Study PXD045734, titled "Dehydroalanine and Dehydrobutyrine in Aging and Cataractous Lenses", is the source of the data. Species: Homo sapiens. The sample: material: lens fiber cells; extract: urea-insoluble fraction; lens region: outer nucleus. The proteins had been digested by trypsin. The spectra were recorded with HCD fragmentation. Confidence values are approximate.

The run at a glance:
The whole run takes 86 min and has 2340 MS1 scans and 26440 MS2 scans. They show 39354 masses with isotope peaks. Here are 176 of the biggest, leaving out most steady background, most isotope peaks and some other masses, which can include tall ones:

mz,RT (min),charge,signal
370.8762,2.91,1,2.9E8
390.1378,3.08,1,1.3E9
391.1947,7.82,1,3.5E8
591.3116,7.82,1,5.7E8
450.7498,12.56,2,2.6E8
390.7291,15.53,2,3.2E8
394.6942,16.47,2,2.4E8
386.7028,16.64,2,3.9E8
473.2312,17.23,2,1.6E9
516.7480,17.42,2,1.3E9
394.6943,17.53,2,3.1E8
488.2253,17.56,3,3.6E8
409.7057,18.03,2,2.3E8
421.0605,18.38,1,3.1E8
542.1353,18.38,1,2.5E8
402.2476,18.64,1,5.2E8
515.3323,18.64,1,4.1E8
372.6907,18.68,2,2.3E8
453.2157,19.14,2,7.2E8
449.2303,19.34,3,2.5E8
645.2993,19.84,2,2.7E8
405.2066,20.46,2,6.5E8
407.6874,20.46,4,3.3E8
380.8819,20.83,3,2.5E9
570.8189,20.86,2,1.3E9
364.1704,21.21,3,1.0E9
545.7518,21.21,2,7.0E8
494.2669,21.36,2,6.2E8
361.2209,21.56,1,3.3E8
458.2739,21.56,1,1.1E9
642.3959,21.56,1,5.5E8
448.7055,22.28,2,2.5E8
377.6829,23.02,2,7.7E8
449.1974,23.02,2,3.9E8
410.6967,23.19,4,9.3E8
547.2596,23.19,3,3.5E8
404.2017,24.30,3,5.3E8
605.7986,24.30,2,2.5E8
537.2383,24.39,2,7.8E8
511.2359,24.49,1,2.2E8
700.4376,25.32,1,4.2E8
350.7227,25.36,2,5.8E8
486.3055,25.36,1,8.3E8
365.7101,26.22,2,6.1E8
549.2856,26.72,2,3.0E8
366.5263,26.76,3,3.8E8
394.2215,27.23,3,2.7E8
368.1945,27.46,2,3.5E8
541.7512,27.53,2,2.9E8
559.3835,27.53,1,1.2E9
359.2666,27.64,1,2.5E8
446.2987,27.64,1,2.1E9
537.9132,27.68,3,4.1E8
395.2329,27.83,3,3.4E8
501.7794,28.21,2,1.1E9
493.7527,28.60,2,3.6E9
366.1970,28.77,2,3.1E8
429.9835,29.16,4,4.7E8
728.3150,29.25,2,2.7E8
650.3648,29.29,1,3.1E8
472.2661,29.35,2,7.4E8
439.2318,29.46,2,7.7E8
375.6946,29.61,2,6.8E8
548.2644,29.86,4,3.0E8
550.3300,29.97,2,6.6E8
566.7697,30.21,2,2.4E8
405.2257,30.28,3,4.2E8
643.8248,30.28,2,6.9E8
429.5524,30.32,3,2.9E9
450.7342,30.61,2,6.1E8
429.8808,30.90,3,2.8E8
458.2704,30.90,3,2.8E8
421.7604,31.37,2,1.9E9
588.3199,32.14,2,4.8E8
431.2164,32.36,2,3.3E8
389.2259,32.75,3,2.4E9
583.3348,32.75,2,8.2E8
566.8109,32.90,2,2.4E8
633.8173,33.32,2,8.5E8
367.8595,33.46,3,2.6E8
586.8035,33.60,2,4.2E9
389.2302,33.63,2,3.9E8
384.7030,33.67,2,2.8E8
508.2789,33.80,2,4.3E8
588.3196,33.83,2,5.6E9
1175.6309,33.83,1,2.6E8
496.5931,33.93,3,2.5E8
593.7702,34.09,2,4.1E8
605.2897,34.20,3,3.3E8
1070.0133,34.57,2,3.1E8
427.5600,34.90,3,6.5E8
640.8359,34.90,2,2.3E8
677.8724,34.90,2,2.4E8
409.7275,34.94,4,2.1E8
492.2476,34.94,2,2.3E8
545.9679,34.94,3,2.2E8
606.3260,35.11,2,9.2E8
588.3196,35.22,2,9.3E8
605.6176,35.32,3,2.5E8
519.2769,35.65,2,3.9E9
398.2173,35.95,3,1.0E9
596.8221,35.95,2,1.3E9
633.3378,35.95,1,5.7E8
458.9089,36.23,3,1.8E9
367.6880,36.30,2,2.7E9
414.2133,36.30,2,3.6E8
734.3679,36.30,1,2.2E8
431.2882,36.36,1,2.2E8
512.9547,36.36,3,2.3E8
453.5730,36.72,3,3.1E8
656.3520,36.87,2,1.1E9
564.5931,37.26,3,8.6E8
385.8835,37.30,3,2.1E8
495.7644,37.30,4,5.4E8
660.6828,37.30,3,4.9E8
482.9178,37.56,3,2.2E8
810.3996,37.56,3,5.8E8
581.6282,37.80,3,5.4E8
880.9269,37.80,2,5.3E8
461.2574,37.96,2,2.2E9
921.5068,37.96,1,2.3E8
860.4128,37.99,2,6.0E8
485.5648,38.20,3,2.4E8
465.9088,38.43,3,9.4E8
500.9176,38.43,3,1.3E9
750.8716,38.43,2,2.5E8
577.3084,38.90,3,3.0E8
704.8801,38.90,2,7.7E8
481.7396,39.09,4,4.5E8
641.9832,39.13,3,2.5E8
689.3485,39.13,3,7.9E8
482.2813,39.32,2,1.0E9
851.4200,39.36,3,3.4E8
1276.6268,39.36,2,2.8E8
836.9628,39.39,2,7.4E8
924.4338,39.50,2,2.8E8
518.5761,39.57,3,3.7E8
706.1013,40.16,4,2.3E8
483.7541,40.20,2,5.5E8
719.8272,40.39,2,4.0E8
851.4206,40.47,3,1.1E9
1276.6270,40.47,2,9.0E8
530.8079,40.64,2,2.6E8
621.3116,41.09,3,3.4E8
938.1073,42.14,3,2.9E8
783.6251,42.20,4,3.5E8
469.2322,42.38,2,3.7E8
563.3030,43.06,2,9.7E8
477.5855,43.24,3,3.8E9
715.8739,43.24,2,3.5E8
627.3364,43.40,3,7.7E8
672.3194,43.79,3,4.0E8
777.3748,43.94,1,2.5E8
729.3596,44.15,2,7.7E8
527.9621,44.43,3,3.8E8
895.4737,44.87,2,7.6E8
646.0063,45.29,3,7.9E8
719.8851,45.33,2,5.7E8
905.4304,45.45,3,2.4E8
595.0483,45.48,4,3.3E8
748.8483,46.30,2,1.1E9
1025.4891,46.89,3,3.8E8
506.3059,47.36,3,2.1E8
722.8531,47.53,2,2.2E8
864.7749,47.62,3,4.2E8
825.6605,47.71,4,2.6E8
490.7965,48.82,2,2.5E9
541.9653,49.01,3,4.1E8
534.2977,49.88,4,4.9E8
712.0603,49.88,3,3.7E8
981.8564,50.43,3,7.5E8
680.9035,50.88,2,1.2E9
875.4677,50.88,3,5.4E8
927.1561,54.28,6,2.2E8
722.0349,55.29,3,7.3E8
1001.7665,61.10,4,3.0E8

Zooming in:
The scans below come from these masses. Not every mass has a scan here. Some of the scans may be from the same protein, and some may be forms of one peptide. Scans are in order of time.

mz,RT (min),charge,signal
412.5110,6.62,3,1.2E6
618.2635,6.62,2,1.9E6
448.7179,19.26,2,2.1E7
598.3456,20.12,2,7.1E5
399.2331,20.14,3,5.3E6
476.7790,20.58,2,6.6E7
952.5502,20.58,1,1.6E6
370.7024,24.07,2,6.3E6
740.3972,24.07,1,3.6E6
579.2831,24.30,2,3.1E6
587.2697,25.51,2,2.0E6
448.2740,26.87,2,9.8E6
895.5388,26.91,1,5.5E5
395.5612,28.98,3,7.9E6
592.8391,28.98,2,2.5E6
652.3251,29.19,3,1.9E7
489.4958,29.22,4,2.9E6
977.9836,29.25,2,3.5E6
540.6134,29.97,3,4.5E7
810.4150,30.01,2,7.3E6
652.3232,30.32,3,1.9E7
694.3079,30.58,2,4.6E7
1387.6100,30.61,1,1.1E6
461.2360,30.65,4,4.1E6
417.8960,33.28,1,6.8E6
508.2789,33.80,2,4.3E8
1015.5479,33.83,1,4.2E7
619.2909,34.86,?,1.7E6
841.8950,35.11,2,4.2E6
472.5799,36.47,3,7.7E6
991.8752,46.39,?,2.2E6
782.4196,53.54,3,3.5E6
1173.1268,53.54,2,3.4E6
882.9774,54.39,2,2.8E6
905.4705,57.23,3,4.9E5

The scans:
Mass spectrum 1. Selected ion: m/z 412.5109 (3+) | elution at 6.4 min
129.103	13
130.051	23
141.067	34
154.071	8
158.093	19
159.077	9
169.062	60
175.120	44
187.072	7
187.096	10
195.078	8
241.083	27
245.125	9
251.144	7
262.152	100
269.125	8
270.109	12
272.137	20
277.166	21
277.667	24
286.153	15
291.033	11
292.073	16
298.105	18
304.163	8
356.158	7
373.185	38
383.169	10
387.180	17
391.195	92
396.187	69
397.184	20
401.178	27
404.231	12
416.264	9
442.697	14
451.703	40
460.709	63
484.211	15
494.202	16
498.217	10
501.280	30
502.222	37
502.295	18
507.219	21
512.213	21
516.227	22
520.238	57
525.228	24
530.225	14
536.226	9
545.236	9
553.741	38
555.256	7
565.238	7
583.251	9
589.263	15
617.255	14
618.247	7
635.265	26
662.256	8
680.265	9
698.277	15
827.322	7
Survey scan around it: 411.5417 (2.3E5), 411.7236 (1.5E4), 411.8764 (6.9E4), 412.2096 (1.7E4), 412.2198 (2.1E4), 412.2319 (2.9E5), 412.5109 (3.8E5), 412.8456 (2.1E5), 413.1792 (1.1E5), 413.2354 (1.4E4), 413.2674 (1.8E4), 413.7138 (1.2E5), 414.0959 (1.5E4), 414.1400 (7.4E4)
Fragment assignments:
mz,ion
175.120,y1 +R
262.152,y2 +S
391.195,y3 +E
520.238,y4 +E
635.265,y5 +D
396.187,y6 2+ +R
460.709,y7 2+ +E
525.228,y8 2+ +E
553.741,y9 2+ +G
187.072,b2 +EG
158.093,y1-NH3
245.125,y2-NH3
373.185,y3-H2O
187.096,y3-H2O 2+
502.222,y4-H2O
617.255,y5-H2O
387.180,y6-H2O 2+
451.703,y7-H2O 2+
516.227,y8-H2O 2+
169.062,b2-H2O
298.105,b3-H2O
583.251,b5-H2O
698.277,b6-H2O
827.322,b7-H2O
159.077,a2
272.137,internal RD
286.153,internal ER
383.169,internal ERD-H2O
401.178,internal ERD
530.225,internal EERD
Best match: EGEERDEESR
Estimated probability: 99%
Could also be: none close
From: Filensin (BFSP1, Q12934)

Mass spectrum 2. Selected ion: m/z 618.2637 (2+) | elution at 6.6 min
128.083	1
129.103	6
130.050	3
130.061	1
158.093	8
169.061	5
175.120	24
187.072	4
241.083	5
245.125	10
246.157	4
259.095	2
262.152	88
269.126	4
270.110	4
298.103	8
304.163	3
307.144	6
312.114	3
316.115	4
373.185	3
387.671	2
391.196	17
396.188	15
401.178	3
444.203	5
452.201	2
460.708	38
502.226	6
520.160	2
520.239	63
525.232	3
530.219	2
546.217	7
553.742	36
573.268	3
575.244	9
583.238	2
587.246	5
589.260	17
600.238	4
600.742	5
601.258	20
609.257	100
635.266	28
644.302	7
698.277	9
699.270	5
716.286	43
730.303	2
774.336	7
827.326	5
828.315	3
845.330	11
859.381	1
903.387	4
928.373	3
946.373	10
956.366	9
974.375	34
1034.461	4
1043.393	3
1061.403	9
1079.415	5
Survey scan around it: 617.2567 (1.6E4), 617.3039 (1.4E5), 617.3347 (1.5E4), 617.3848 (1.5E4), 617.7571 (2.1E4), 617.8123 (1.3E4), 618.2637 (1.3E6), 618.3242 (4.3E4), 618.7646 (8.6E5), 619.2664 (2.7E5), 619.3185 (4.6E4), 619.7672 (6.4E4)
The same neutral mass as scan 1, at another charge and at about the same time. The peaks in common include that scan's y2, y3, y4, y5, y6 2+, y7 2+, y8 2+ and y9 2+.
Fragment assignments:
mz,ion
175.120,y1 +R
262.152,y2 +S
391.196,y3 +E
520.239,y4 +E
635.266,y5 +D
396.188,y6 2+ +R
460.708,y7 2+ +E
525.232,y8 2+ +E
553.742,y9 2+ +G
187.072,b2 +EG
316.115,b3 +E
601.258,b5 +ER
716.286,b6 +D
845.330,b7 +E
974.375,b8 +E
1061.403,b9 +S
158.093,y1-NH3
245.125,y2-NH3
373.185,y3-H2O
502.226,y4-H2O
774.336,y6-NH3
387.671,y6-NH3 2+
903.387,y7-NH3
452.201,y7-NH3 2+
169.061,b2-H2O
298.103,b3-H2O
698.277,b6-H2O
827.326,b7-H2O
956.366,b8-H2O
1043.393,b9-H2O
573.268,a5
946.373,a8
609.257,prec-H2O 2+
241.083,internal EE-H2O
259.095,internal EE
401.178,internal ERD
530.219,internal EERD
Best match: EGEERDEESR
Estimated probability: 99%
Could also be: none close
From: Filensin (BFSP1, Q12934)

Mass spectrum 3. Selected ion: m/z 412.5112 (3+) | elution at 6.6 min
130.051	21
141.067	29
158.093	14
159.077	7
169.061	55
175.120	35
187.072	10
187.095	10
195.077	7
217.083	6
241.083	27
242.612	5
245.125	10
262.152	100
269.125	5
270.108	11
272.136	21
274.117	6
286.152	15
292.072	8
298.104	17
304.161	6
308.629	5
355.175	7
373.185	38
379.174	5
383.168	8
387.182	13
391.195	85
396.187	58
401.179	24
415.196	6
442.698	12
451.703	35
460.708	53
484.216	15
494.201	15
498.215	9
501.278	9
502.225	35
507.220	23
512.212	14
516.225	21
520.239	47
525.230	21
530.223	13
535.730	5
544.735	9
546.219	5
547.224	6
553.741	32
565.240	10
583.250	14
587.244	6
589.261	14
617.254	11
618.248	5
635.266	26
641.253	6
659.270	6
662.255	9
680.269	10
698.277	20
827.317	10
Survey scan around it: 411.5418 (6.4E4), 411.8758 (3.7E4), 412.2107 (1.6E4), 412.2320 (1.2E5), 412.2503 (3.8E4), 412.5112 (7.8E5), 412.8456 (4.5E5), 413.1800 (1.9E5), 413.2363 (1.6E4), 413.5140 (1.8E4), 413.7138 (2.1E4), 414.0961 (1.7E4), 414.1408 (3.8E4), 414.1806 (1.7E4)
The same precursor as scan 1 and at about the same time. Recurring here: that scan's y2, y3, y4, y5, y6 2+, y7 2+, y8 2+ and y9 2+.
Fragment assignments:
mz,ion
175.120,y1 +R
262.152,y2 +S
391.195,y3 +E
520.239,y4 +E
635.266,y5 +D
396.187,y6 2+ +R
460.708,y7 2+ +E
525.230,y8 2+ +E
553.741,y9 2+ +G
187.072,b2 +EG
158.093,y1-NH3
245.125,y2-NH3
373.185,y3-H2O
187.095,y3-H2O 2+
502.225,y4-H2O
617.254,y5-H2O
387.182,y6-H2O 2+
451.703,y7-H2O 2+
516.225,y8-H2O 2+
544.735,y9-H2O 2+
169.061,b2-H2O
298.104,b3-H2O
583.250,b5-H2O
698.277,b6-H2O
827.317,b7-H2O
159.077,a2
217.083,internal ES
272.136,internal RD
286.152,internal ER
383.168,internal ERD-H2O
401.179,internal ERD
415.196,internal EER
530.223,internal EERD
Best match: EGEERDEESR
Estimated probability: 99%
Could also be: none close
From: Filensin (BFSP1, Q12934)

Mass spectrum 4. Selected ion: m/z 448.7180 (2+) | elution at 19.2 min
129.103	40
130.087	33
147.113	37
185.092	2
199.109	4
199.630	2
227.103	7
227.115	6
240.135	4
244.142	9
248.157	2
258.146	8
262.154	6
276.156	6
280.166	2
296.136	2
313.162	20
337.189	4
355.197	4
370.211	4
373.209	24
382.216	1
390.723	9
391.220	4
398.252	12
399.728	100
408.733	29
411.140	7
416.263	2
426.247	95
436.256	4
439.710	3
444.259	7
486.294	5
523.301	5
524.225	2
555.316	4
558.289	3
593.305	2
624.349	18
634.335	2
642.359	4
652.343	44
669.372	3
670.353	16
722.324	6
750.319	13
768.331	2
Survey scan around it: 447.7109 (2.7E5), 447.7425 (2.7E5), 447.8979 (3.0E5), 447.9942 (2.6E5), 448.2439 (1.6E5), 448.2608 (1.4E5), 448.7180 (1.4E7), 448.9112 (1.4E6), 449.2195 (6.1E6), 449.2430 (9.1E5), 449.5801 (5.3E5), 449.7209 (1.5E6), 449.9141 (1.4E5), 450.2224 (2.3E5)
Fragment assignments:
mz,ion
147.113,y1 +K
276.156,y2 +E
373.209,y3 +P
486.294,y4 +L
244.142,b2 +SR
411.140,b3 +S[+79.9663]
524.225,b4 +L
750.319,b6 +PE
129.103,y1-H2O
130.087,y1-NH3
258.146,y2-H2O
355.197,y3-H2O
555.316,y5-H3PO4
227.115,b2-NH3
313.162,b3-H3PO4
426.247,b4-H3PO4
523.301,b5-H3PO4
262.154,b5-H3PO4 2+
652.343,b6-H3PO4
722.324,a6
399.728,prec-H3PO4 2+
439.710,prec-H2O 2+
199.109,internal PE-CO
227.103,internal PE
Best match: SRS[+79.9663]LPEK
Estimated probability: 99%
Could also be: none close
From: Filensin (BFSP1, Q12934)

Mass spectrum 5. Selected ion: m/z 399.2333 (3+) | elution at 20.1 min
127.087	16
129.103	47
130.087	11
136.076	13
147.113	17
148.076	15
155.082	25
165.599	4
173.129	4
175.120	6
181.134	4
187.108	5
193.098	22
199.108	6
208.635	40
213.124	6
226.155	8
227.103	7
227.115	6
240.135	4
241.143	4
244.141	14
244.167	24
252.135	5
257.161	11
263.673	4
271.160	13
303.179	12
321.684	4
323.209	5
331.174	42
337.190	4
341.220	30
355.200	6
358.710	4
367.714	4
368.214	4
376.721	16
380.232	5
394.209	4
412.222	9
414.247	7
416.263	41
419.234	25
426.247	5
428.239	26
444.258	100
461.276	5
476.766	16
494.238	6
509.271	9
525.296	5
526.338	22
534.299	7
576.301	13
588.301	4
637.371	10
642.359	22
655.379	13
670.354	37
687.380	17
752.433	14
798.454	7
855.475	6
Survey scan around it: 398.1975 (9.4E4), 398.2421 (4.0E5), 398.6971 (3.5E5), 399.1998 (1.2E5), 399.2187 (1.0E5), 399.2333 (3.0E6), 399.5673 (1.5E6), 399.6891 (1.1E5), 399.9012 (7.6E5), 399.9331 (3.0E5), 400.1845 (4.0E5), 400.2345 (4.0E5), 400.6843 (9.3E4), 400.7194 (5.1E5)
Fragment assignments:
mz,ion
147.113,y1 +K
244.167,y2 +P
341.220,y3 +P
526.338,y5 +KG
263.673,y5 2+
655.379,y6 +E
752.433,y7 +P
376.721,y7 2+
244.141,b2 +SR
331.174,b3 +S
444.258,b4 +L
271.160,b5 2+ +P
670.354,b6 +E
798.454,b7 +K
855.475,b8 +G
428.239,b8 2+
476.766,b9 2+ +P
525.296,b10 2+ +P
129.103,y1-H2O
130.087,y1-NH3
226.155,y2-H2O
323.209,y3-H2O
380.232,y4-H2O
637.371,y6-H2O
367.714,y7-H2O 2+
227.115,b2-NH3
426.247,b4-H2O
419.234,b8-H2O 2+
303.179,a3
416.263,a4
642.359,a6
127.087,internal GP-CO
155.082,internal GP
199.108,internal PE-CO
227.103,internal PE
252.135,internal GPP
337.190,internal PEK-H2O
355.200,internal PEK
412.222,internal PEKG
509.271,internal PEKGP
Best match: SRSLPEKGPPK
Estimated probability: 99%
Could also be: none close
From: Filensin (BFSP1, Q12934)

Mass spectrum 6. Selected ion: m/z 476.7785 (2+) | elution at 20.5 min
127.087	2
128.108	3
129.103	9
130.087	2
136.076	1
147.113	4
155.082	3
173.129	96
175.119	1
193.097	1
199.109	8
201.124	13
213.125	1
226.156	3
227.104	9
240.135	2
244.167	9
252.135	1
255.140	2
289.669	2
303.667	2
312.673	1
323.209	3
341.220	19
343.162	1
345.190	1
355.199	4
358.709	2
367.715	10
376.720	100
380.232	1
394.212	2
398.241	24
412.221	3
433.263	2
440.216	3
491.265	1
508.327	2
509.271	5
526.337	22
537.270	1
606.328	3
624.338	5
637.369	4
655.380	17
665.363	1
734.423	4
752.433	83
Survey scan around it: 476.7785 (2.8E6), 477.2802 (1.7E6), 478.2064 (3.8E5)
Compared with scan 5, the neutral mass is about 243.14 Da lighter. The peaks in common include that scan's y1, y2, y3, y5, y6, y7 and y7 2+. Shifted by that mass, divided by the ion's charge: scan 5's b4 to 201.124 (b2 here), b9 2+ to 355.199 (b7 2+ here).
Fragment assignments:
mz,ion
147.113,y1 +K
244.167,y2 +P
341.220,y3 +P
398.241,y4 +G
526.337,y5 +K
655.380,y6 +E
752.433,y7 +P
376.720,y7 2+
433.263,y8 2+ +L
201.124,b2 +SL
355.199,b7 2+
129.103,y1-H2O
130.087,y1-NH3
226.156,y2-H2O
323.209,y3-H2O
380.232,y4-H2O
637.369,y6-H2O
734.423,y7-H2O
367.715,y7-H2O 2+
173.129,a2
127.087,internal GP-CO
155.082,internal GP
199.109,internal PE-CO
227.104,internal PE
252.135,internal GPP
412.221,internal PEKG
509.271,internal PEKGP
606.328,internal PEKGPP
Best match: SLPEKGPPK
Estimated probability: 99%
Could also be: none close
From: Filensin (BFSP1, Q12934)

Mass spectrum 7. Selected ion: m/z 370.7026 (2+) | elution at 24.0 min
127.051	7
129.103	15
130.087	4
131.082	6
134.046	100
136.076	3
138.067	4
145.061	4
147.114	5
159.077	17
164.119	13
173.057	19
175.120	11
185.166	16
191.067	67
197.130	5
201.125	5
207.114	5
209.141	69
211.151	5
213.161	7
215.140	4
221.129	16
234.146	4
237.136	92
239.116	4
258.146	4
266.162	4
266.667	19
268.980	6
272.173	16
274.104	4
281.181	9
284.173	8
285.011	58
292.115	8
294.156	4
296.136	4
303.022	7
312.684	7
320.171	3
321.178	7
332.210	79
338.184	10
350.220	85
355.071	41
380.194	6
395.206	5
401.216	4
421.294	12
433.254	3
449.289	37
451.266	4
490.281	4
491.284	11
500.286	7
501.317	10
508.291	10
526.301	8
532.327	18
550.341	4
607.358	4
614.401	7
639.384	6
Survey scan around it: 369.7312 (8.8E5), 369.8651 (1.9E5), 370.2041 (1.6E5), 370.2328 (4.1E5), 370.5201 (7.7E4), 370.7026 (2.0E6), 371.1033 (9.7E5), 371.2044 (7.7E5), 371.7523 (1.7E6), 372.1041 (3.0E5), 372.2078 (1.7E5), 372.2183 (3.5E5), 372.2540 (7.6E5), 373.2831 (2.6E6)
Fragment assignments:
mz,ion
134.046,y1 +D
191.067,y2 +G
292.115,y3 +T
237.136,b2 +HV
350.220,b3 +L
449.289,b4 +V
550.341,b5 +T
607.358,b6 +G
173.057,y2-H2O
274.104,y3-H2O
332.210,b3-H2O
532.327,b5-H2O
266.667,b5-H2O 2+
209.141,a2
421.294,a4
131.082,internal TG-CO
159.077,internal TG
185.166,internal VL-CO
201.125,internal VT
213.161,internal VL
258.146,internal VTG
Best match: HVLVTGD
Estimated probability: 95%
Could also be: none close
From: Filensin (BFSP1, Q12934)

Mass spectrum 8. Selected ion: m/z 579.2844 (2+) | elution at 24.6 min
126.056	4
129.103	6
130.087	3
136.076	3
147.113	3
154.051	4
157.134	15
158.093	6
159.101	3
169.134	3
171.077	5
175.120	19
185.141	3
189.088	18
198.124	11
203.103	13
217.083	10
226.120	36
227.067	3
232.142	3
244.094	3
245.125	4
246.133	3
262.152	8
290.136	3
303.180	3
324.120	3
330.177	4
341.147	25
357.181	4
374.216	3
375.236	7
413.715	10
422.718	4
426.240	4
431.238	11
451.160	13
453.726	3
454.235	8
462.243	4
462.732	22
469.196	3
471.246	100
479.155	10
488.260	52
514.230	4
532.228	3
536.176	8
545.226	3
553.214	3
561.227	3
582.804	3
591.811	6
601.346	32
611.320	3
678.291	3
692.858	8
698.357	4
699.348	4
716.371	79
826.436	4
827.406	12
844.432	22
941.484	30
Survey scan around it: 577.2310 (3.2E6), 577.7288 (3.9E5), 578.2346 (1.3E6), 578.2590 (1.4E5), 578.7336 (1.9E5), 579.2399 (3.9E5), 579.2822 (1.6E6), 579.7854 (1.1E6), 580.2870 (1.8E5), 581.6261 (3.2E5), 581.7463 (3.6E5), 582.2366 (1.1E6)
Fragment assignments:
mz,ion
175.120,y1 +R
232.142,y2 +G
303.180,y3 +A
374.216,y4 +A
431.238,y5 +G
488.260,y6 +G
601.346,y7 +L
716.371,y8 +N[+0.9840]
844.432,y9 +Q
422.718,y9 2+
941.484,y10 +P
471.246,y10 2+
217.083,b2 +SE
158.093,y1-NH3
699.348,y8-NH3
827.406,y9-NH3
462.732,y10-NH3 2+
189.088,a2
198.124,internal PQ-CO
226.120,internal PQ
244.094,internal QN[+0.9840]
341.147,internal PQN[+0.9840]
357.181,internal QN[+0.9840]L
454.235,internal PQN[+0.9840]L
Best match: SEPQN[+0.9840]LGGAAGR
Estimated probability: 99%
Could also be: none close
From: Ras-related protein Rab-5B (RAB5B, P61020)

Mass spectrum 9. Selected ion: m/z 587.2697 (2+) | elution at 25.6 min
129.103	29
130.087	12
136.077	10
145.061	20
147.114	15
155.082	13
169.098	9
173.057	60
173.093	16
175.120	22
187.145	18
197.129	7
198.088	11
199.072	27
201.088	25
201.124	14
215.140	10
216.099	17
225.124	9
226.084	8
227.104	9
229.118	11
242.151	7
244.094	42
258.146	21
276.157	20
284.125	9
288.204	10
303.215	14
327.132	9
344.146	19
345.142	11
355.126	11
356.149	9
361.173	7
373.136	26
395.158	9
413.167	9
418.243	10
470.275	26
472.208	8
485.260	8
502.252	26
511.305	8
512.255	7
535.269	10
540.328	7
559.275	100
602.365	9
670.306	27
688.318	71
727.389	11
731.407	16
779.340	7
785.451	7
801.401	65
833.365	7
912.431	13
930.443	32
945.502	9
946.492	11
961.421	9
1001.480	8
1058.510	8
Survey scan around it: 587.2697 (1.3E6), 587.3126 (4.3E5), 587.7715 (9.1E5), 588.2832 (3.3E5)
Fragment assignments:
mz,ion
147.114,y1 +K
276.157,y2 +E
502.252,y4 +PE
559.275,y5 +G
688.318,y6 +E
801.401,y7 +L
930.443,y8 +E
1001.480,y9 +A
1058.510,y10 +G
173.057,b2 +DG
244.094,b3 +A
373.136,b4 +E
129.103,y1-H2O
130.087,y1-NH3
258.146,y2-H2O
670.306,y6-H2O
912.431,y8-H2O
226.084,b3-H2O
355.126,b4-H2O
145.061,a2
216.099,a3
345.142,a4
155.082,internal GP
173.093,internal AE-CO
201.088,internal AE
227.104,internal PE
284.125,internal EGP
356.149,internal PEE
413.167,internal EGPE
Best match: DGAELEGPEEK
Estimated probability: 99%
Could also be: none close
From: Filensin (BFSP1, Q12934)

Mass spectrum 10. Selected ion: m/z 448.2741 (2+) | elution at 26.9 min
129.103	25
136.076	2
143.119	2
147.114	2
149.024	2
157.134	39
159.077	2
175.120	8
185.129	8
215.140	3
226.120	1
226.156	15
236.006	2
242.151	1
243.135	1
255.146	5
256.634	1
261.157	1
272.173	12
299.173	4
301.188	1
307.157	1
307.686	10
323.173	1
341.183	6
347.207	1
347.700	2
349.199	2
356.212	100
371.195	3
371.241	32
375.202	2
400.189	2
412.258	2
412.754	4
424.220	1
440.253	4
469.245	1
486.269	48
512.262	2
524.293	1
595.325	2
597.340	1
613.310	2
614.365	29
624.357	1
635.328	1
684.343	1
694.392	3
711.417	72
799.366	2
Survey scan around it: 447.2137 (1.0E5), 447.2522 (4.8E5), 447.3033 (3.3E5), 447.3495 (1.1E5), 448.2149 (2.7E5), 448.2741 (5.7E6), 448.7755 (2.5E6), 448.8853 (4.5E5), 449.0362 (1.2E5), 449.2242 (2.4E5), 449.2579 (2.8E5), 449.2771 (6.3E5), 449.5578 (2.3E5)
Fragment assignments:
mz,ion
175.120,y1 +R
272.173,y2 +P
371.241,y3 +V
486.269,y4 +N[+0.9840]
614.365,y5 +K
307.686,y5 2+
711.417,y6 +P
356.212,y6 2+
412.754,y7 2+ +L
185.129,b2 +AL
255.146,y2-NH3
469.245,y4-NH3
597.340,y5-NH3
299.173,y5-NH3 2+
694.392,y6-NH3
347.700,y6-NH3 2+
157.134,a2
226.156,internal PK
341.183,internal PKN[+0.9840]
440.253,internal PKN[+0.9840]V
Best match: ALPKN[+0.9840]VPR
Estimated probability: 99%
Could also be: none close
From: Filensin (BFSP1, Q12934)

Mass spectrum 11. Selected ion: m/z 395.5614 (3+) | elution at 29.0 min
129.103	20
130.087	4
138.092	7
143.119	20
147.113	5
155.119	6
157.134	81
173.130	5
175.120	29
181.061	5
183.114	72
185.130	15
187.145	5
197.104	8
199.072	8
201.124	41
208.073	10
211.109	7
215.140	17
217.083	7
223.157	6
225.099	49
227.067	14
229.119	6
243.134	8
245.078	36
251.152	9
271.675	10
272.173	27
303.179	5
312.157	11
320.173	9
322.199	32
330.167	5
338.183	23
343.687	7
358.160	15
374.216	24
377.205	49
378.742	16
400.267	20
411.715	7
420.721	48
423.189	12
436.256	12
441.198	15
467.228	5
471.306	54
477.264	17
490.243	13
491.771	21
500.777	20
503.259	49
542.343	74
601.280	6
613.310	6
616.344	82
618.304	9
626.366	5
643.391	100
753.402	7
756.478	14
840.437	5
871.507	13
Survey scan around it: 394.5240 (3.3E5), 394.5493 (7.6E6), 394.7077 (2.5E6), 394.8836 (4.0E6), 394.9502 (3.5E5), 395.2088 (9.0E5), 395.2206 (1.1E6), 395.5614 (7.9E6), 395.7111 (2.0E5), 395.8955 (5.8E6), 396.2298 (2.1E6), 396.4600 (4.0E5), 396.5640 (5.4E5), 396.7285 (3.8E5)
Fragment assignments:
mz,ion
175.120,y1 +R
272.173,y2 +P
400.267,y3 +K
471.306,y4 +A
542.343,y5 +A
271.675,y5 2+
643.391,y6 +T
322.199,y6 2+
756.478,y7 +I
378.742,y7 2+
871.507,y8 +D
436.256,y8 2+
500.777,y9 2+ +Q[+0.9840]
185.130,b2 +AL
626.366,y6-NH3
491.771,y9-H2O 2+
157.134,a2
187.145,internal IT-CO
201.124,internal DI-CO
215.140,internal IT
217.083,internal Q[+0.9840]D-CO
229.119,internal DI
243.134,internal LQ[+0.9840]
245.078,internal Q[+0.9840]D
312.157,internal DIT-H2O
330.167,internal DIT
358.160,internal LQ[+0.9840]D
Best match: ALQ[+0.9840]DITAAKPR
Estimated probability: 99%
Could also be: none close
From: Filensin (BFSP1, Q12934)

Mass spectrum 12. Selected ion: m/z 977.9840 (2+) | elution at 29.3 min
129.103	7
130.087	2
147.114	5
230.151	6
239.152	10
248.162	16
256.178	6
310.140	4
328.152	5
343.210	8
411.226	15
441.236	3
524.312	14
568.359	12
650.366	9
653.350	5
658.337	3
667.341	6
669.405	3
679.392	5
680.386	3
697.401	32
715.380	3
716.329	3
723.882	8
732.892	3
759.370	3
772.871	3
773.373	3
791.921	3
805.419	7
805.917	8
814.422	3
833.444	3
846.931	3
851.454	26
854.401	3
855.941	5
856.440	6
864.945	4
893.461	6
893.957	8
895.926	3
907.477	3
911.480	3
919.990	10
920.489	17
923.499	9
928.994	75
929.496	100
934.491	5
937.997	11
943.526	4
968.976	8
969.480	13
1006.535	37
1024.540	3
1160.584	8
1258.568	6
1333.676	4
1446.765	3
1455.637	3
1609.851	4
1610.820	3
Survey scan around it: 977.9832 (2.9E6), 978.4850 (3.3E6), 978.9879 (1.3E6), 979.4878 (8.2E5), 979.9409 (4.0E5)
Fragment assignments:
mz,ion
147.114,y1 +K
248.162,y2 +T
411.226,y3 +Y
524.312,y4 +L
653.350,y5 +E
851.454,y7 +PT
1258.568,y10 +PET[+79.9663]
256.178,b2 +VR
343.210,b3 +S
568.359,b5 +PK
697.401,b6 +E
923.499,b8 +PE
716.329,b12 2+
772.871,b13 2+ +L
854.401,b14 2+ +Y
129.103,y1-H2O
130.087,y1-NH3
230.151,y2-H2O
833.444,y7-H2O
934.491,y8-H3PO4
1160.584,y10-H3PO4
239.152,b2-NH3
679.392,b6-H2O
1006.535,b9-H3PO4
1333.676,b12-H3PO4
667.341,b12-H3PO4 2+
1446.765,b13-H3PO4
723.882,b13-H3PO4 2+
805.419,b14-H3PO4 2+
855.941,b15-H3PO4 2+
895.926,b15-H2O 2+
669.405,a6
928.994,prec-H3PO4 2+
968.976,prec-H2O 2+
969.480,prec-NH3 2+
310.140,internal PTE-H2O
328.152,internal PTE
441.236,internal PTEL
773.373,b13 2+ M+1
805.917,b14-H3PO4 2+ M+1
856.440,b15-H3PO4 2+ M+1
929.496,prec-H3PO4 2+ M+1
Best match: VRSPKEPET[+79.9663]PTELYTK
Estimated probability: 98%
Could also be: none close
From: Filensin (BFSP1, Q12934)

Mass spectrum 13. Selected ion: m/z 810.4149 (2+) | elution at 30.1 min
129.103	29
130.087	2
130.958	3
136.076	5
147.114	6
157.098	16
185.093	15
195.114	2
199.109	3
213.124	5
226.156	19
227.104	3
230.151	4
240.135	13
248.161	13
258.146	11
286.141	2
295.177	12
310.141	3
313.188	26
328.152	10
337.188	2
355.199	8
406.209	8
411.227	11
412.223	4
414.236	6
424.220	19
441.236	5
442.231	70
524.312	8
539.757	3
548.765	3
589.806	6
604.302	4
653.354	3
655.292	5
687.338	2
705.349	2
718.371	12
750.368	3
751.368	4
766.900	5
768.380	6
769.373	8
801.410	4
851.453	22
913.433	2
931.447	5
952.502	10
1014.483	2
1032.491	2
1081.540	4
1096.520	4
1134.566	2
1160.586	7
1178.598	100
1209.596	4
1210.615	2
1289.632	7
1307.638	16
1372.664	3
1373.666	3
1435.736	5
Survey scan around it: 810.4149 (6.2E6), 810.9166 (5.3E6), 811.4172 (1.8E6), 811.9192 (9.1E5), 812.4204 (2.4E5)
Compared with scan 12, the neutral mass is about 335.14 Da lighter. Shared peaks include scan 12's y1, y2, y3, y4, y5 and y7. Shifted by that mass, divided by the ion's charge: that scan's b12 2+ to 548.765 (b10 2+ here).
Fragment assignments:
mz,ion
147.114,y1 +K
248.161,y2 +T
411.227,y3 +Y
524.312,y4 +L
653.354,y5 +E
851.453,y7 +PT
952.502,y8 +T
1081.540,y9 +E
1178.598,y10 +P
589.806,y10 2+
1307.638,y11 +E
1435.736,y12 +K
718.371,y12 2+
766.900,y13 2+ +P
185.093,b2 +SP
313.188,b3 +K
442.231,b4 +E
769.373,b7 +PET
1096.520,b10 +PTE
548.765,b10 2+
1209.596,b11 +L
1372.664,b12 +Y
129.103,y1-H2O
130.087,y1-NH3
230.151,y2-H2O
1160.586,y10-H2O
1289.632,y11-H2O
295.177,b3-H2O
424.220,b4-H2O
751.368,b7-H2O
539.757,b10-H2O 2+
157.098,a2
414.236,a4
801.410,prec-H2O 2+
199.109,internal TP
226.156,internal PK
227.104,internal EP
240.135,internal KE-H2O
258.146,internal KE
310.141,internal PET-H2O
328.152,internal PET
337.188,internal PKE-H2O
355.199,internal PKE
441.236,internal PTEL
604.302,internal PTELY
655.292,internal PETPTE
705.349,internal PTELYT
136.076,imm. Y
1373.666,b12 M+1
Best match: SPKEPETPTELYTK
Estimated probability: 99%
Could also be: none close
From: Filensin (BFSP1, Q12934)

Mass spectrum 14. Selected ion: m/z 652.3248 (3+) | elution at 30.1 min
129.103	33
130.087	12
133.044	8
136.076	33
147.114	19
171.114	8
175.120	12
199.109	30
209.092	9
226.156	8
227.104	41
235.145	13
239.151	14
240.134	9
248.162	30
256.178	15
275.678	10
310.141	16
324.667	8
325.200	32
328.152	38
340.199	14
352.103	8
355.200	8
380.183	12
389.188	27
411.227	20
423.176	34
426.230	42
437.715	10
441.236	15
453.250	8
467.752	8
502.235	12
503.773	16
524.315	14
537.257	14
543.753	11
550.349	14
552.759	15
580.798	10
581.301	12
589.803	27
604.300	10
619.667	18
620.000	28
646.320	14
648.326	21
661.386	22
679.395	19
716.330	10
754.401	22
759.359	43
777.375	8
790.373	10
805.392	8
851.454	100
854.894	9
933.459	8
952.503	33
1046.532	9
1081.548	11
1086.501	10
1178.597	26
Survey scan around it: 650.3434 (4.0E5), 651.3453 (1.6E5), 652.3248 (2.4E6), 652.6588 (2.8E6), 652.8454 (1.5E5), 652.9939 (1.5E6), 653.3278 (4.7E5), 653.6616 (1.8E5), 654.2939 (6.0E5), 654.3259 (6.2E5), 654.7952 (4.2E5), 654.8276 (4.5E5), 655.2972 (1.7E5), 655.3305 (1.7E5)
Same neutral mass as scan 12, at another charge. A modification may sit on another residue here, which would move the fragments between the two sites. The peaks in common include scan 12's b2, b12 2+, y1, y2, y3, y4 and y7.
Fragment assignments:
mz,ion
147.114,y1 +K
248.162,y2 +T
411.227,y3 +Y
524.315,y4 +L
754.401,y6 +TE
851.454,y7 +P
426.230,y7 2+
952.503,y8 +T
1081.548,y9 +E
1178.597,y10 +P
589.803,y10 2+
256.178,b2 +VR
423.176,b3 +S[+79.9663]
648.326,b5 +PK
324.667,b5 2+
777.375,b6 +E
389.188,b6 2+
437.715,b7 2+ +P
502.235,b8 2+ +E
552.759,b9 2+ +T
716.330,b12 2+ +PTE
129.103,y1-H2O
130.087,y1-NH3
467.752,y8-H2O 2+
580.798,y10-H2O 2+
239.151,b2-NH3
325.200,b3-H3PO4
550.349,b5-H3PO4
275.678,b5-H3PO4 2+
679.395,b6-H3PO4
759.359,b6-H2O
340.199,b6-H3PO4 2+
380.183,b6-H2O 2+
453.250,b8-H3PO4 2+
1086.501,b9-H2O
503.773,b9-H3PO4 2+
543.753,b9-H2O 2+
619.667,prec-H3PO4 3+
646.320,prec-H2O 3+
171.114,internal TP-CO
199.109,internal TP
209.092,internal EP-H2O
226.156,internal PK
227.104,internal EP
310.141,internal PET-H2O
328.152,internal PET
355.200,internal PKE
441.236,internal PTEL
604.300,internal PTELY
136.076,imm. Y
581.301,y10-H2O 2+ M+1
620.000,prec-H3PO4 3+ M+1
Best match: VRS[+79.9663]PKEPETPTELYTK
Estimated probability: 99%
Could also be: none close
From: Filensin (BFSP1, Q12934)

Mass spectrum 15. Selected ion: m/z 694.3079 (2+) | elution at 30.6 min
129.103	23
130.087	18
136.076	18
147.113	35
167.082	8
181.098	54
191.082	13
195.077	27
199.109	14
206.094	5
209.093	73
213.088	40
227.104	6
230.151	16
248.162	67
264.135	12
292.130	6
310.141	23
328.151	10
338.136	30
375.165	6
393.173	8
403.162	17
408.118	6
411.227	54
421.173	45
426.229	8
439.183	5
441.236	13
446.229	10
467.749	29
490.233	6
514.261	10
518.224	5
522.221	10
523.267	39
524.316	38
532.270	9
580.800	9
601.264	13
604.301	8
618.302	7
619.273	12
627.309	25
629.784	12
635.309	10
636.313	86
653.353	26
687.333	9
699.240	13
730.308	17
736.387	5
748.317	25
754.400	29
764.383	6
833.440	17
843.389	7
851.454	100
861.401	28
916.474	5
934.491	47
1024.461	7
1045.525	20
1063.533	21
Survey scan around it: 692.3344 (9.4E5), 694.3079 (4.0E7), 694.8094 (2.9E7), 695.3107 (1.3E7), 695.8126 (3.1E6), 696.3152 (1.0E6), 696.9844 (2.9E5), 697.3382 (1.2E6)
Compared with scan 14, the neutral mass is about 567.35 Da lighter. Shared peaks include scan 14's y1, y2, y3, y4, y6, y7 and y7 2+.
Fragment assignments:
mz,ion
147.113,y1 +K
248.162,y2 +T
411.227,y3 +Y
524.316,y4 +L
653.353,y5 +E
754.400,y6 +T
851.454,y7 +P
426.229,y7 2+
629.784,y10 2+ +PET[+79.9663]
227.104,b2 +EP
129.103,y1-H2O
130.087,y1-NH3
230.151,y2-H2O
736.387,y6-H2O
833.440,y7-H2O
934.491,y8-H3PO4
467.749,y8-H3PO4 2+
1063.533,y9-H3PO4
532.270,y9-H3PO4 2+
580.800,y10-H3PO4 2+
209.093,b2-H2O
338.136,b3-H2O
439.183,b4-H3PO4
199.109,a2
328.151,a3
408.118,internal PET[+79.9663]
441.236,internal PTEL
604.301,internal PTELY
136.076,imm. Y
Best match: EPET[+79.9663]PTELYTK
Estimated probability: 99%
Could also be: none close
From: Filensin (BFSP1, Q12934)

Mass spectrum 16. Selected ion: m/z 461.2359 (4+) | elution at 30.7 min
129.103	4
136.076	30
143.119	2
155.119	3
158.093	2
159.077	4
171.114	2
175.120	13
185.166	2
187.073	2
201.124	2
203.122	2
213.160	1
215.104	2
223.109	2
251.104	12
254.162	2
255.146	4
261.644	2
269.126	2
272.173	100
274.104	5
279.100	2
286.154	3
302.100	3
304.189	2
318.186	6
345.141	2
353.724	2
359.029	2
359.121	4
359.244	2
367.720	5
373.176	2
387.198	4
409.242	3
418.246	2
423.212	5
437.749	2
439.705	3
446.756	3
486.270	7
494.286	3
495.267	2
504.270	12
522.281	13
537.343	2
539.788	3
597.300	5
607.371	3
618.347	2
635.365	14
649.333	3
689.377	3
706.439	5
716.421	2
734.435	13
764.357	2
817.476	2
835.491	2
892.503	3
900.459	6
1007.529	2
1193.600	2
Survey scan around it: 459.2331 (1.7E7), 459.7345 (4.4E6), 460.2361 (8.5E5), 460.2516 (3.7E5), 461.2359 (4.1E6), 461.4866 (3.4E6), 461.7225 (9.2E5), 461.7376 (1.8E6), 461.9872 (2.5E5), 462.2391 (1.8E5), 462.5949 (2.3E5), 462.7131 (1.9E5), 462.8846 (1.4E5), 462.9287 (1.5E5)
Fragment assignments:
mz,ion
175.120,y1 +R
272.173,y2 +P
387.198,y3 +D
486.270,y4 +V
649.333,y5 +Y
764.357,y6 +N[+0.9840]
286.154,b2 +ER
423.212,b3 +H
522.281,b4 +V
261.644,b4 2+
635.365,b5 +L
318.186,b5 2+
734.435,b6 +V
367.720,b6 2+
418.246,b7 2+ +T
892.503,b8 +G
446.756,b8 2+
1007.529,b9 +D
504.270,b9 2+
539.788,b10 2+ +A
1193.600,b11 +N[+0.9840]
597.300,b11 2+
158.093,y1-NH3
254.162,y2-H2O
255.146,y2-NH3
269.126,b2-NH3
716.421,b6-H2O
817.476,b7-H2O
409.242,b7-H2O 2+
437.749,b8-H2O 2+
495.267,b9-H2O 2+
494.286,a4
607.371,a5
706.439,a6
159.077,internal TG
185.166,internal VL-CO
187.073,internal DA
201.124,internal VT
213.160,internal VL
215.104,internal VD
251.104,internal N[+0.9840]Y-CO
274.104,internal TGD
279.100,internal N[+0.9840]Y
302.100,internal DAN[+0.9840]
345.141,internal TGDA
359.121,internal GDAN[+0.9840]
373.176,internal VTGD
136.076,imm. Y
Best match: ERHVLVTGDAN[+0.9840]YVDPR
Estimated probability: 90%
Could also be: none close
From: Filensin (BFSP1, Q12934)

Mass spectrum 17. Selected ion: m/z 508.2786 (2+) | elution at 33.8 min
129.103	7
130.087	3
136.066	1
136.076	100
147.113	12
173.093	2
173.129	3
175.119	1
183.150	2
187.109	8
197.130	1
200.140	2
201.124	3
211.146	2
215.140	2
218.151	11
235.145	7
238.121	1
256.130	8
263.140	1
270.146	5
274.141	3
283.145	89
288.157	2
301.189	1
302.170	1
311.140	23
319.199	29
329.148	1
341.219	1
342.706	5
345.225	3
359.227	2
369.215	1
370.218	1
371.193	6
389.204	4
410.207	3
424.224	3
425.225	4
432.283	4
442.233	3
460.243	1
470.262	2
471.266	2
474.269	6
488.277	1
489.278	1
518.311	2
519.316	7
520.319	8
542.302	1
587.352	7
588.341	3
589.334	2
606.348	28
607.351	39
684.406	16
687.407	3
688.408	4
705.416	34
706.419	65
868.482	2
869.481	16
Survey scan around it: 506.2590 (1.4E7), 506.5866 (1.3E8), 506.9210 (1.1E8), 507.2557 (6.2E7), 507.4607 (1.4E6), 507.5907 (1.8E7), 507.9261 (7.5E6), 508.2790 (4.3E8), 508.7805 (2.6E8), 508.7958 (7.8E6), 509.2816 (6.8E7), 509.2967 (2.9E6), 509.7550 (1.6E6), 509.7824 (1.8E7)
Fragment assignments:
mz,ion
147.113,y1 +K
218.151,y2 +A
319.199,y3 +T
432.283,y4 +I
519.316,y5 +S
606.348,y6 +S
705.416,y7 +V
868.482,y8 +Y
311.140,b2 +FY
410.207,b3 +V
129.103,y1-H2O
130.087,y1-NH3
200.140,y2-H2O
201.124,y2-NH3
301.189,y3-H2O
302.170,y3-NH3
588.341,y6-H2O
687.407,y7-H2O
283.145,a2
173.093,internal TA
187.109,internal VS
197.130,internal IT-H2O
215.140,internal IT
235.145,internal YV-CO
256.130,internal VSS-H2O
263.140,internal YV
270.146,internal SSI-H2O
274.141,internal VSS
288.157,internal SSI
389.204,internal SSIT
136.076,imm. Y
Best match: FYVSSITAK
Estimated probability: 99%
Could also be: none close
From: Filensin (BFSP1, Q12934)

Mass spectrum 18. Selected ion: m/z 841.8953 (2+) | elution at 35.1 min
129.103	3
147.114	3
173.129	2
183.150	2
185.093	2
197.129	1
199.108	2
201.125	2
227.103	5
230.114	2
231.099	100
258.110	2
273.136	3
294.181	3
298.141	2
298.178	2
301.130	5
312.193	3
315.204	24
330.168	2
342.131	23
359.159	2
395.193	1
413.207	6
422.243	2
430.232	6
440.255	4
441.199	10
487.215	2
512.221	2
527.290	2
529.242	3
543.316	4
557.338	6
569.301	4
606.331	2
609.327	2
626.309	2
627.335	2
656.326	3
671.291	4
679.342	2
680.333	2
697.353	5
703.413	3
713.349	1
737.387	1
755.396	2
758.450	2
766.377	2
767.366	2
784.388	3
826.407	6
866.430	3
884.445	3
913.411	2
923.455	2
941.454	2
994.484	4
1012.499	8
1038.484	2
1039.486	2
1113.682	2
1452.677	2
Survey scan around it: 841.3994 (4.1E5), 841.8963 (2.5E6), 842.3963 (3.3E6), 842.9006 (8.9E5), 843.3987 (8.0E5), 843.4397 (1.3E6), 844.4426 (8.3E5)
Fragment assignments:
mz,ion
231.099,y2 +PD
330.168,y3 +V
671.291,y6 +PED
413.207,b4
627.335,b6 +LT
755.396,b7 +Q
884.445,b8 +E
941.454,b9 +G
1012.499,b10 +A
1452.677,b14
298.141,b3-H2O
395.193,b4-H2O
609.327,b6-H2O
737.387,b7-H2O
866.430,b8-H2O
923.455,b9-H2O
994.484,b10-H2O
201.125,a2
185.093,internal SP
197.129,internal VP
199.108,internal PE-CO
227.103,internal PE
230.114,internal TQ
258.110,internal QE
294.181,internal PLT-H2O
298.178,internal SPL
312.193,internal PLT
342.131,internal PED
359.159,internal TQE
440.255,internal PLTQ
441.199,internal PEDV
Best match: EVSPLTQEGAPEDVPD
Estimated probability: 99%
Could also be: none close
From: Filensin (BFSP1, Q12934)

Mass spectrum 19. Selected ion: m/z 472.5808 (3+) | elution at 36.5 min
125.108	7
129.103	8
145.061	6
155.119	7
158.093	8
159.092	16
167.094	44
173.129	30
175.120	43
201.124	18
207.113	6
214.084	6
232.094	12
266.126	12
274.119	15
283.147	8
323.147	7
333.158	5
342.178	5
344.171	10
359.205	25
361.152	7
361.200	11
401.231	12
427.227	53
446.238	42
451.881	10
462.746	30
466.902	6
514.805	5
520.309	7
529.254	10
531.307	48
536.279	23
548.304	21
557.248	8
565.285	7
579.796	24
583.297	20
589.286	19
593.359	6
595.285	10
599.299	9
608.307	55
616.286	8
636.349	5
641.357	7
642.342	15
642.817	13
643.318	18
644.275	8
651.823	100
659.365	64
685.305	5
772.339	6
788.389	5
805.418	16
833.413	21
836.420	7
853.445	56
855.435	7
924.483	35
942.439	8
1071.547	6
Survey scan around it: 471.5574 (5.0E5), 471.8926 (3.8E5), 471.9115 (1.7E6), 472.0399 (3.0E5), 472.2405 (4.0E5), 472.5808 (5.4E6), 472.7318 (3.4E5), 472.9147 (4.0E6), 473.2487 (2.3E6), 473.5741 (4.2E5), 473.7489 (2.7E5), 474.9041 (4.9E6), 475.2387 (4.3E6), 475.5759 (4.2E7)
Fragment assignments:
mz,ion
175.120,y1 +R
361.200,y2 +W
531.307,y4 +GL
659.365,y5 +Q
853.445,y6 +H[+57.0215]
427.227,y6 2+
924.483,y7 +A
462.746,y7 2+
1071.547,y8 +F
536.279,y8 2+
579.796,y9 2+ +S
608.307,y10 2+ +G
651.823,y11 2+ +S
201.124,b2 +LS
942.439,b9
158.093,y1-NH3
344.171,y2-NH3
642.342,y5-NH3
836.420,y6-NH3
599.299,y10-H2O 2+
642.817,y11-H2O 2+
173.129,a2
466.902,prec-NH3 3+
145.061,internal SG
214.084,internal SGS-H2O
232.094,internal SGS
266.126,internal AH[+57.0215]
323.147,internal H[+57.0215]Q
159.092,imm. W
643.318,y11-H2O 2+ M+1
Best match: LSGSFAH[+57.0215]QGLWR
Estimated probability: 90%
Could also be: none close
From: Lens fiber membrane intrinsic protein (LIM2, P55344)

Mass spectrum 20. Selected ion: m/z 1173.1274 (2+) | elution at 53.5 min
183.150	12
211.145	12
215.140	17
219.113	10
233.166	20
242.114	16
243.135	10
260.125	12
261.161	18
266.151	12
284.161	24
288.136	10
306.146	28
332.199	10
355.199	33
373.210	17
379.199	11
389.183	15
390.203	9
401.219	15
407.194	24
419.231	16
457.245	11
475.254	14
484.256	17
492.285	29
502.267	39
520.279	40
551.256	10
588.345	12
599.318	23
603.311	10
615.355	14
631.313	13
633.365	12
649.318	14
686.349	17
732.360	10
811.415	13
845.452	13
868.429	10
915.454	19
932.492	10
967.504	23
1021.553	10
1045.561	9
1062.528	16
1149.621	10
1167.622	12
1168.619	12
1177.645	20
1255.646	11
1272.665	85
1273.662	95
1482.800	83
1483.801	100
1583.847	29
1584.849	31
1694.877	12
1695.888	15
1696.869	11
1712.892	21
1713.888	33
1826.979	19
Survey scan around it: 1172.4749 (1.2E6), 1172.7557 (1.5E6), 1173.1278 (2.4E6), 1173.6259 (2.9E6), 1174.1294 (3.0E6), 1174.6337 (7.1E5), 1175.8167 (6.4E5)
Fragment assignments:
mz,ion
599.318,y6
686.349,y7 +S
915.454,y9 +TQ
1062.528,y10 +F
1272.665,y12 +PL
1482.800,y14 +PI
1583.847,y15 +T
1712.892,y16 +E
215.140,b2 +LT
373.210,b4 +SA
520.279,b5 +F
633.365,b6 +I
1255.646,y12-NH3
1694.877,y16-H2O
284.161,b3-H2O
355.199,b4-H2O
502.267,b5-H2O
615.355,b6-H2O
845.452,b8-H2O
492.285,a5
242.114,internal TSA-H2O
260.125,internal TSA
288.136,internal SAF-H2O
306.146,internal SAF
332.199,internal AFI
390.203,internal FIE
407.194,internal TSAF
419.231,internal SAFI
1273.662,y12 M+1
1483.801,y14 M+1
1584.849,y15 M+1
1695.888,y16-H2O M+1
1713.888,y16 M+1
Best match: LTSAFIETPIPLFTQSHGVSLS
Estimated probability: 99%
Could also be: none close
From: Filensin (BFSP1, Q12934)

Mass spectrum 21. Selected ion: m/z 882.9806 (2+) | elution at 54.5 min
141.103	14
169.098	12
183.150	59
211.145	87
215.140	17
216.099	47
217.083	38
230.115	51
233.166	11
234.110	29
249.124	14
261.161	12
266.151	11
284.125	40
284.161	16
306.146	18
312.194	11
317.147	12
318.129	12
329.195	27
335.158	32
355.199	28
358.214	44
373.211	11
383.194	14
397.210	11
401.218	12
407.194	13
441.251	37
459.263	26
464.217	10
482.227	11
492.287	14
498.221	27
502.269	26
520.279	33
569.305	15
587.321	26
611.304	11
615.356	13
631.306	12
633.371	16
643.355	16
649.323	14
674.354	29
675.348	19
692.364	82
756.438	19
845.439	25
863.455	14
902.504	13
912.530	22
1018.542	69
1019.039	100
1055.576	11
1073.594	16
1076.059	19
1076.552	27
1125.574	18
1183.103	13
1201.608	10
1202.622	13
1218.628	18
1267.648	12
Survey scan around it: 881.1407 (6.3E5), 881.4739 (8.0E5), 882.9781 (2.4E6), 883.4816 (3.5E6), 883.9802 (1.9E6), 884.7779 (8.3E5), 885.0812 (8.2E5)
Against scan 20, the neutral mass is about 580.29 Da lighter. The peaks in common include scan 20's b2, b4 and b5. Shifted by that mass: that scan's y9 to 335.158 (y3 here), y10 to 482.227 (y4 here), y12 to 692.364 (y6 here), y14 to 902.504 (y8 here).
Fragment assignments:
mz,ion
234.110,y2 +QS
335.158,y3 +T
482.227,y4 +F
692.364,y6 +PL
902.504,y8 +PI
215.140,b2 +LT
373.211,b4 +SA
520.279,b5 +F
863.455,b8 +IET
1073.594,b10 +PI
216.099,y2-H2O
217.083,y2-NH3
317.147,y3-H2O
318.129,y3-NH3
464.217,y4-H2O
674.354,y6-H2O
284.161,b3-H2O
355.199,b4-H2O
502.269,b5-H2O
615.356,b6-H2O
845.439,b8-H2O
1055.576,b10-H2O
492.287,a5
306.146,internal SAF
312.194,internal TPI
358.214,internal PLF
407.194,internal TSAF
459.263,internal PLFT
587.321,internal PLFTQ
Best match: LTSAFIETPIPLFTQS
Estimated probability: 99%
Could also be: none close
From: Filensin (BFSP1, Q12934)

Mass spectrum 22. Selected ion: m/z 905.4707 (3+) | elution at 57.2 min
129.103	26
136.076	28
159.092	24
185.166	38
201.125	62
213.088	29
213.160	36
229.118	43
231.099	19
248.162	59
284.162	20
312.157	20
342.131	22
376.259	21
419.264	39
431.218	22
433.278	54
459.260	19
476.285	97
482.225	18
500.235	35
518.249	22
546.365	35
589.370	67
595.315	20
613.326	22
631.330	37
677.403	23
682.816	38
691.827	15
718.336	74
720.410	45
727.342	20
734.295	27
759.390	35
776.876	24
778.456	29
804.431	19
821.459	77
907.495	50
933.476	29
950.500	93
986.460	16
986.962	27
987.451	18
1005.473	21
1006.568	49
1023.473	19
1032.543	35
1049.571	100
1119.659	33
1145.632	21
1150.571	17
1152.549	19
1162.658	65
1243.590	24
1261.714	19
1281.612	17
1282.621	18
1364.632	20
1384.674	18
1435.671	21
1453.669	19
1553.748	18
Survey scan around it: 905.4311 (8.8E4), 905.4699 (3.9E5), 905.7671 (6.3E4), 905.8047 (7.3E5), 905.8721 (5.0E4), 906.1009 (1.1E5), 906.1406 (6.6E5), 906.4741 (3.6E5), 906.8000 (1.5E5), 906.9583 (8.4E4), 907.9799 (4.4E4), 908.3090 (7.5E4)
Fragment assignments:
mz,ion
248.162,y2 +TK
419.264,y3 +K[+43.0058]
476.285,y4 +G
589.370,y5 +I
720.410,y6 +M
821.459,y7 +T
950.500,y8 +E
1049.571,y9 +V
1162.658,y10 +I
1261.714,y11 +V
201.125,b2 +IS
431.218,b4 +TE
518.249,b5 +S
631.330,b6 +I
759.390,b7 +Q
1152.549,b10 +TYE
1453.669,b13 +ETA
129.103,y1-H2O
459.260,y4-NH3
804.431,y7-NH3
933.476,y8-NH3
1032.543,y9-NH3
1145.632,y10-NH3
284.162,b3-H2O
500.235,b5-H2O
613.326,b6-H2O
1364.632,b12-H2O
1435.671,b13-H2O
185.166,internal VI-CO
213.088,internal TE-H2O
213.160,internal VI
229.118,internal VE
231.099,internal TE
136.076,imm. Y
Best match: ISTESIQTYEETAVIVETMIGK[+43.0058]TK
Estimated probability: 90%
Could also be: none close
From: Filensin (BFSP1, Q12934)

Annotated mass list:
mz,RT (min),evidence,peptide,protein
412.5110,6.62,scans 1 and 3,EGEERDEESR,BFSP1
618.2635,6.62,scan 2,EGEERDEESR,BFSP1
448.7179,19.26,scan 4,SRS[+79.9663]LPEK,BFSP1
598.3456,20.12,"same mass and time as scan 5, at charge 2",SRSLPEKGPPK,BFSP1
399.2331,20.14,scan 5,SRSLPEKGPPK,BFSP1
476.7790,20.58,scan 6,SLPEKGPPK,BFSP1
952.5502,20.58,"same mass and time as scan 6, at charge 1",SLPEKGPPK,BFSP1
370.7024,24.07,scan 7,HVLVTGD,BFSP1
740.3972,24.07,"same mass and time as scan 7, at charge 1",HVLVTGD,BFSP1
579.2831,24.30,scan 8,SEPQN[+0.9840]LGGAAGR,RAB5B
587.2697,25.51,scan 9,DGAELEGPEEK,BFSP1
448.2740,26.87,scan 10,ALPKN[+0.9840]VPR,BFSP1
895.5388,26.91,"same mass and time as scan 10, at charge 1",ALPKN[+0.9840]VPR,BFSP1
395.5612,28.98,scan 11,ALQ[+0.9840]DITAAKPR,BFSP1
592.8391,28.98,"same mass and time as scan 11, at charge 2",ALQ[+0.9840]DITAAKPR,BFSP1
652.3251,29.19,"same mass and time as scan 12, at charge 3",VRSPKEPET[+79.9663]PTELYTK,BFSP1
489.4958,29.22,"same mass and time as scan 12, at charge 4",VRSPKEPET[+79.9663]PTELYTK,BFSP1
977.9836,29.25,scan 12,VRSPKEPET[+79.9663]PTELYTK,BFSP1
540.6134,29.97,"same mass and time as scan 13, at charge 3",SPKEPETPTELYTK,BFSP1
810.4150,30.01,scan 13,SPKEPETPTELYTK,BFSP1
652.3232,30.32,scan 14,VRS[+79.9663]PKEPETPTELYTK,BFSP1
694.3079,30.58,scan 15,EPET[+79.9663]PTELYTK,BFSP1
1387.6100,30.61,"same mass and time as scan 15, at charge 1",EPET[+79.9663]PTELYTK,BFSP1
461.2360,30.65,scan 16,ERHVLVTGDAN[+0.9840]YVDPR,BFSP1
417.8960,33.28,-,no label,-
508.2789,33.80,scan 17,FYVSSITAK,BFSP1
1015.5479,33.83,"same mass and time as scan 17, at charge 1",FYVSSITAK,BFSP1
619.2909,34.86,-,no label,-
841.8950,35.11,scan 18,EVSPLTQEGAPEDVPD,BFSP1
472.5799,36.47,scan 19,LSGSFAH[+57.0215]QGLWR,LIM2
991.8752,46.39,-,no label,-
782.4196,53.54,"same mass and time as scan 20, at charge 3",LTSAFIETPIPLFTQSHGVSLS,BFSP1
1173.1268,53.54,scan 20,LTSAFIETPIPLFTQSHGVSLS,BFSP1
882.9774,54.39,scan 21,LTSAFIETPIPLFTQS,BFSP1
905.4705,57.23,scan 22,ISTESIQTYEETAVIVETMIGK[+43.0058]TK,BFSP1

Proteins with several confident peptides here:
- Scans 1, 2, 3, 4, 5, 6, 7, 9, 10, 11, 12, 13, 14, 15, 16, 17, 18, 20, 21 and 22: 17 peptides of Filensin (BFSP1, Q12934). These scans cover residues 320-341, 352-362, 365-372, 418-433, 452-492, 549-559, 561-570, 605-615 and 631-654 of its 665 residues.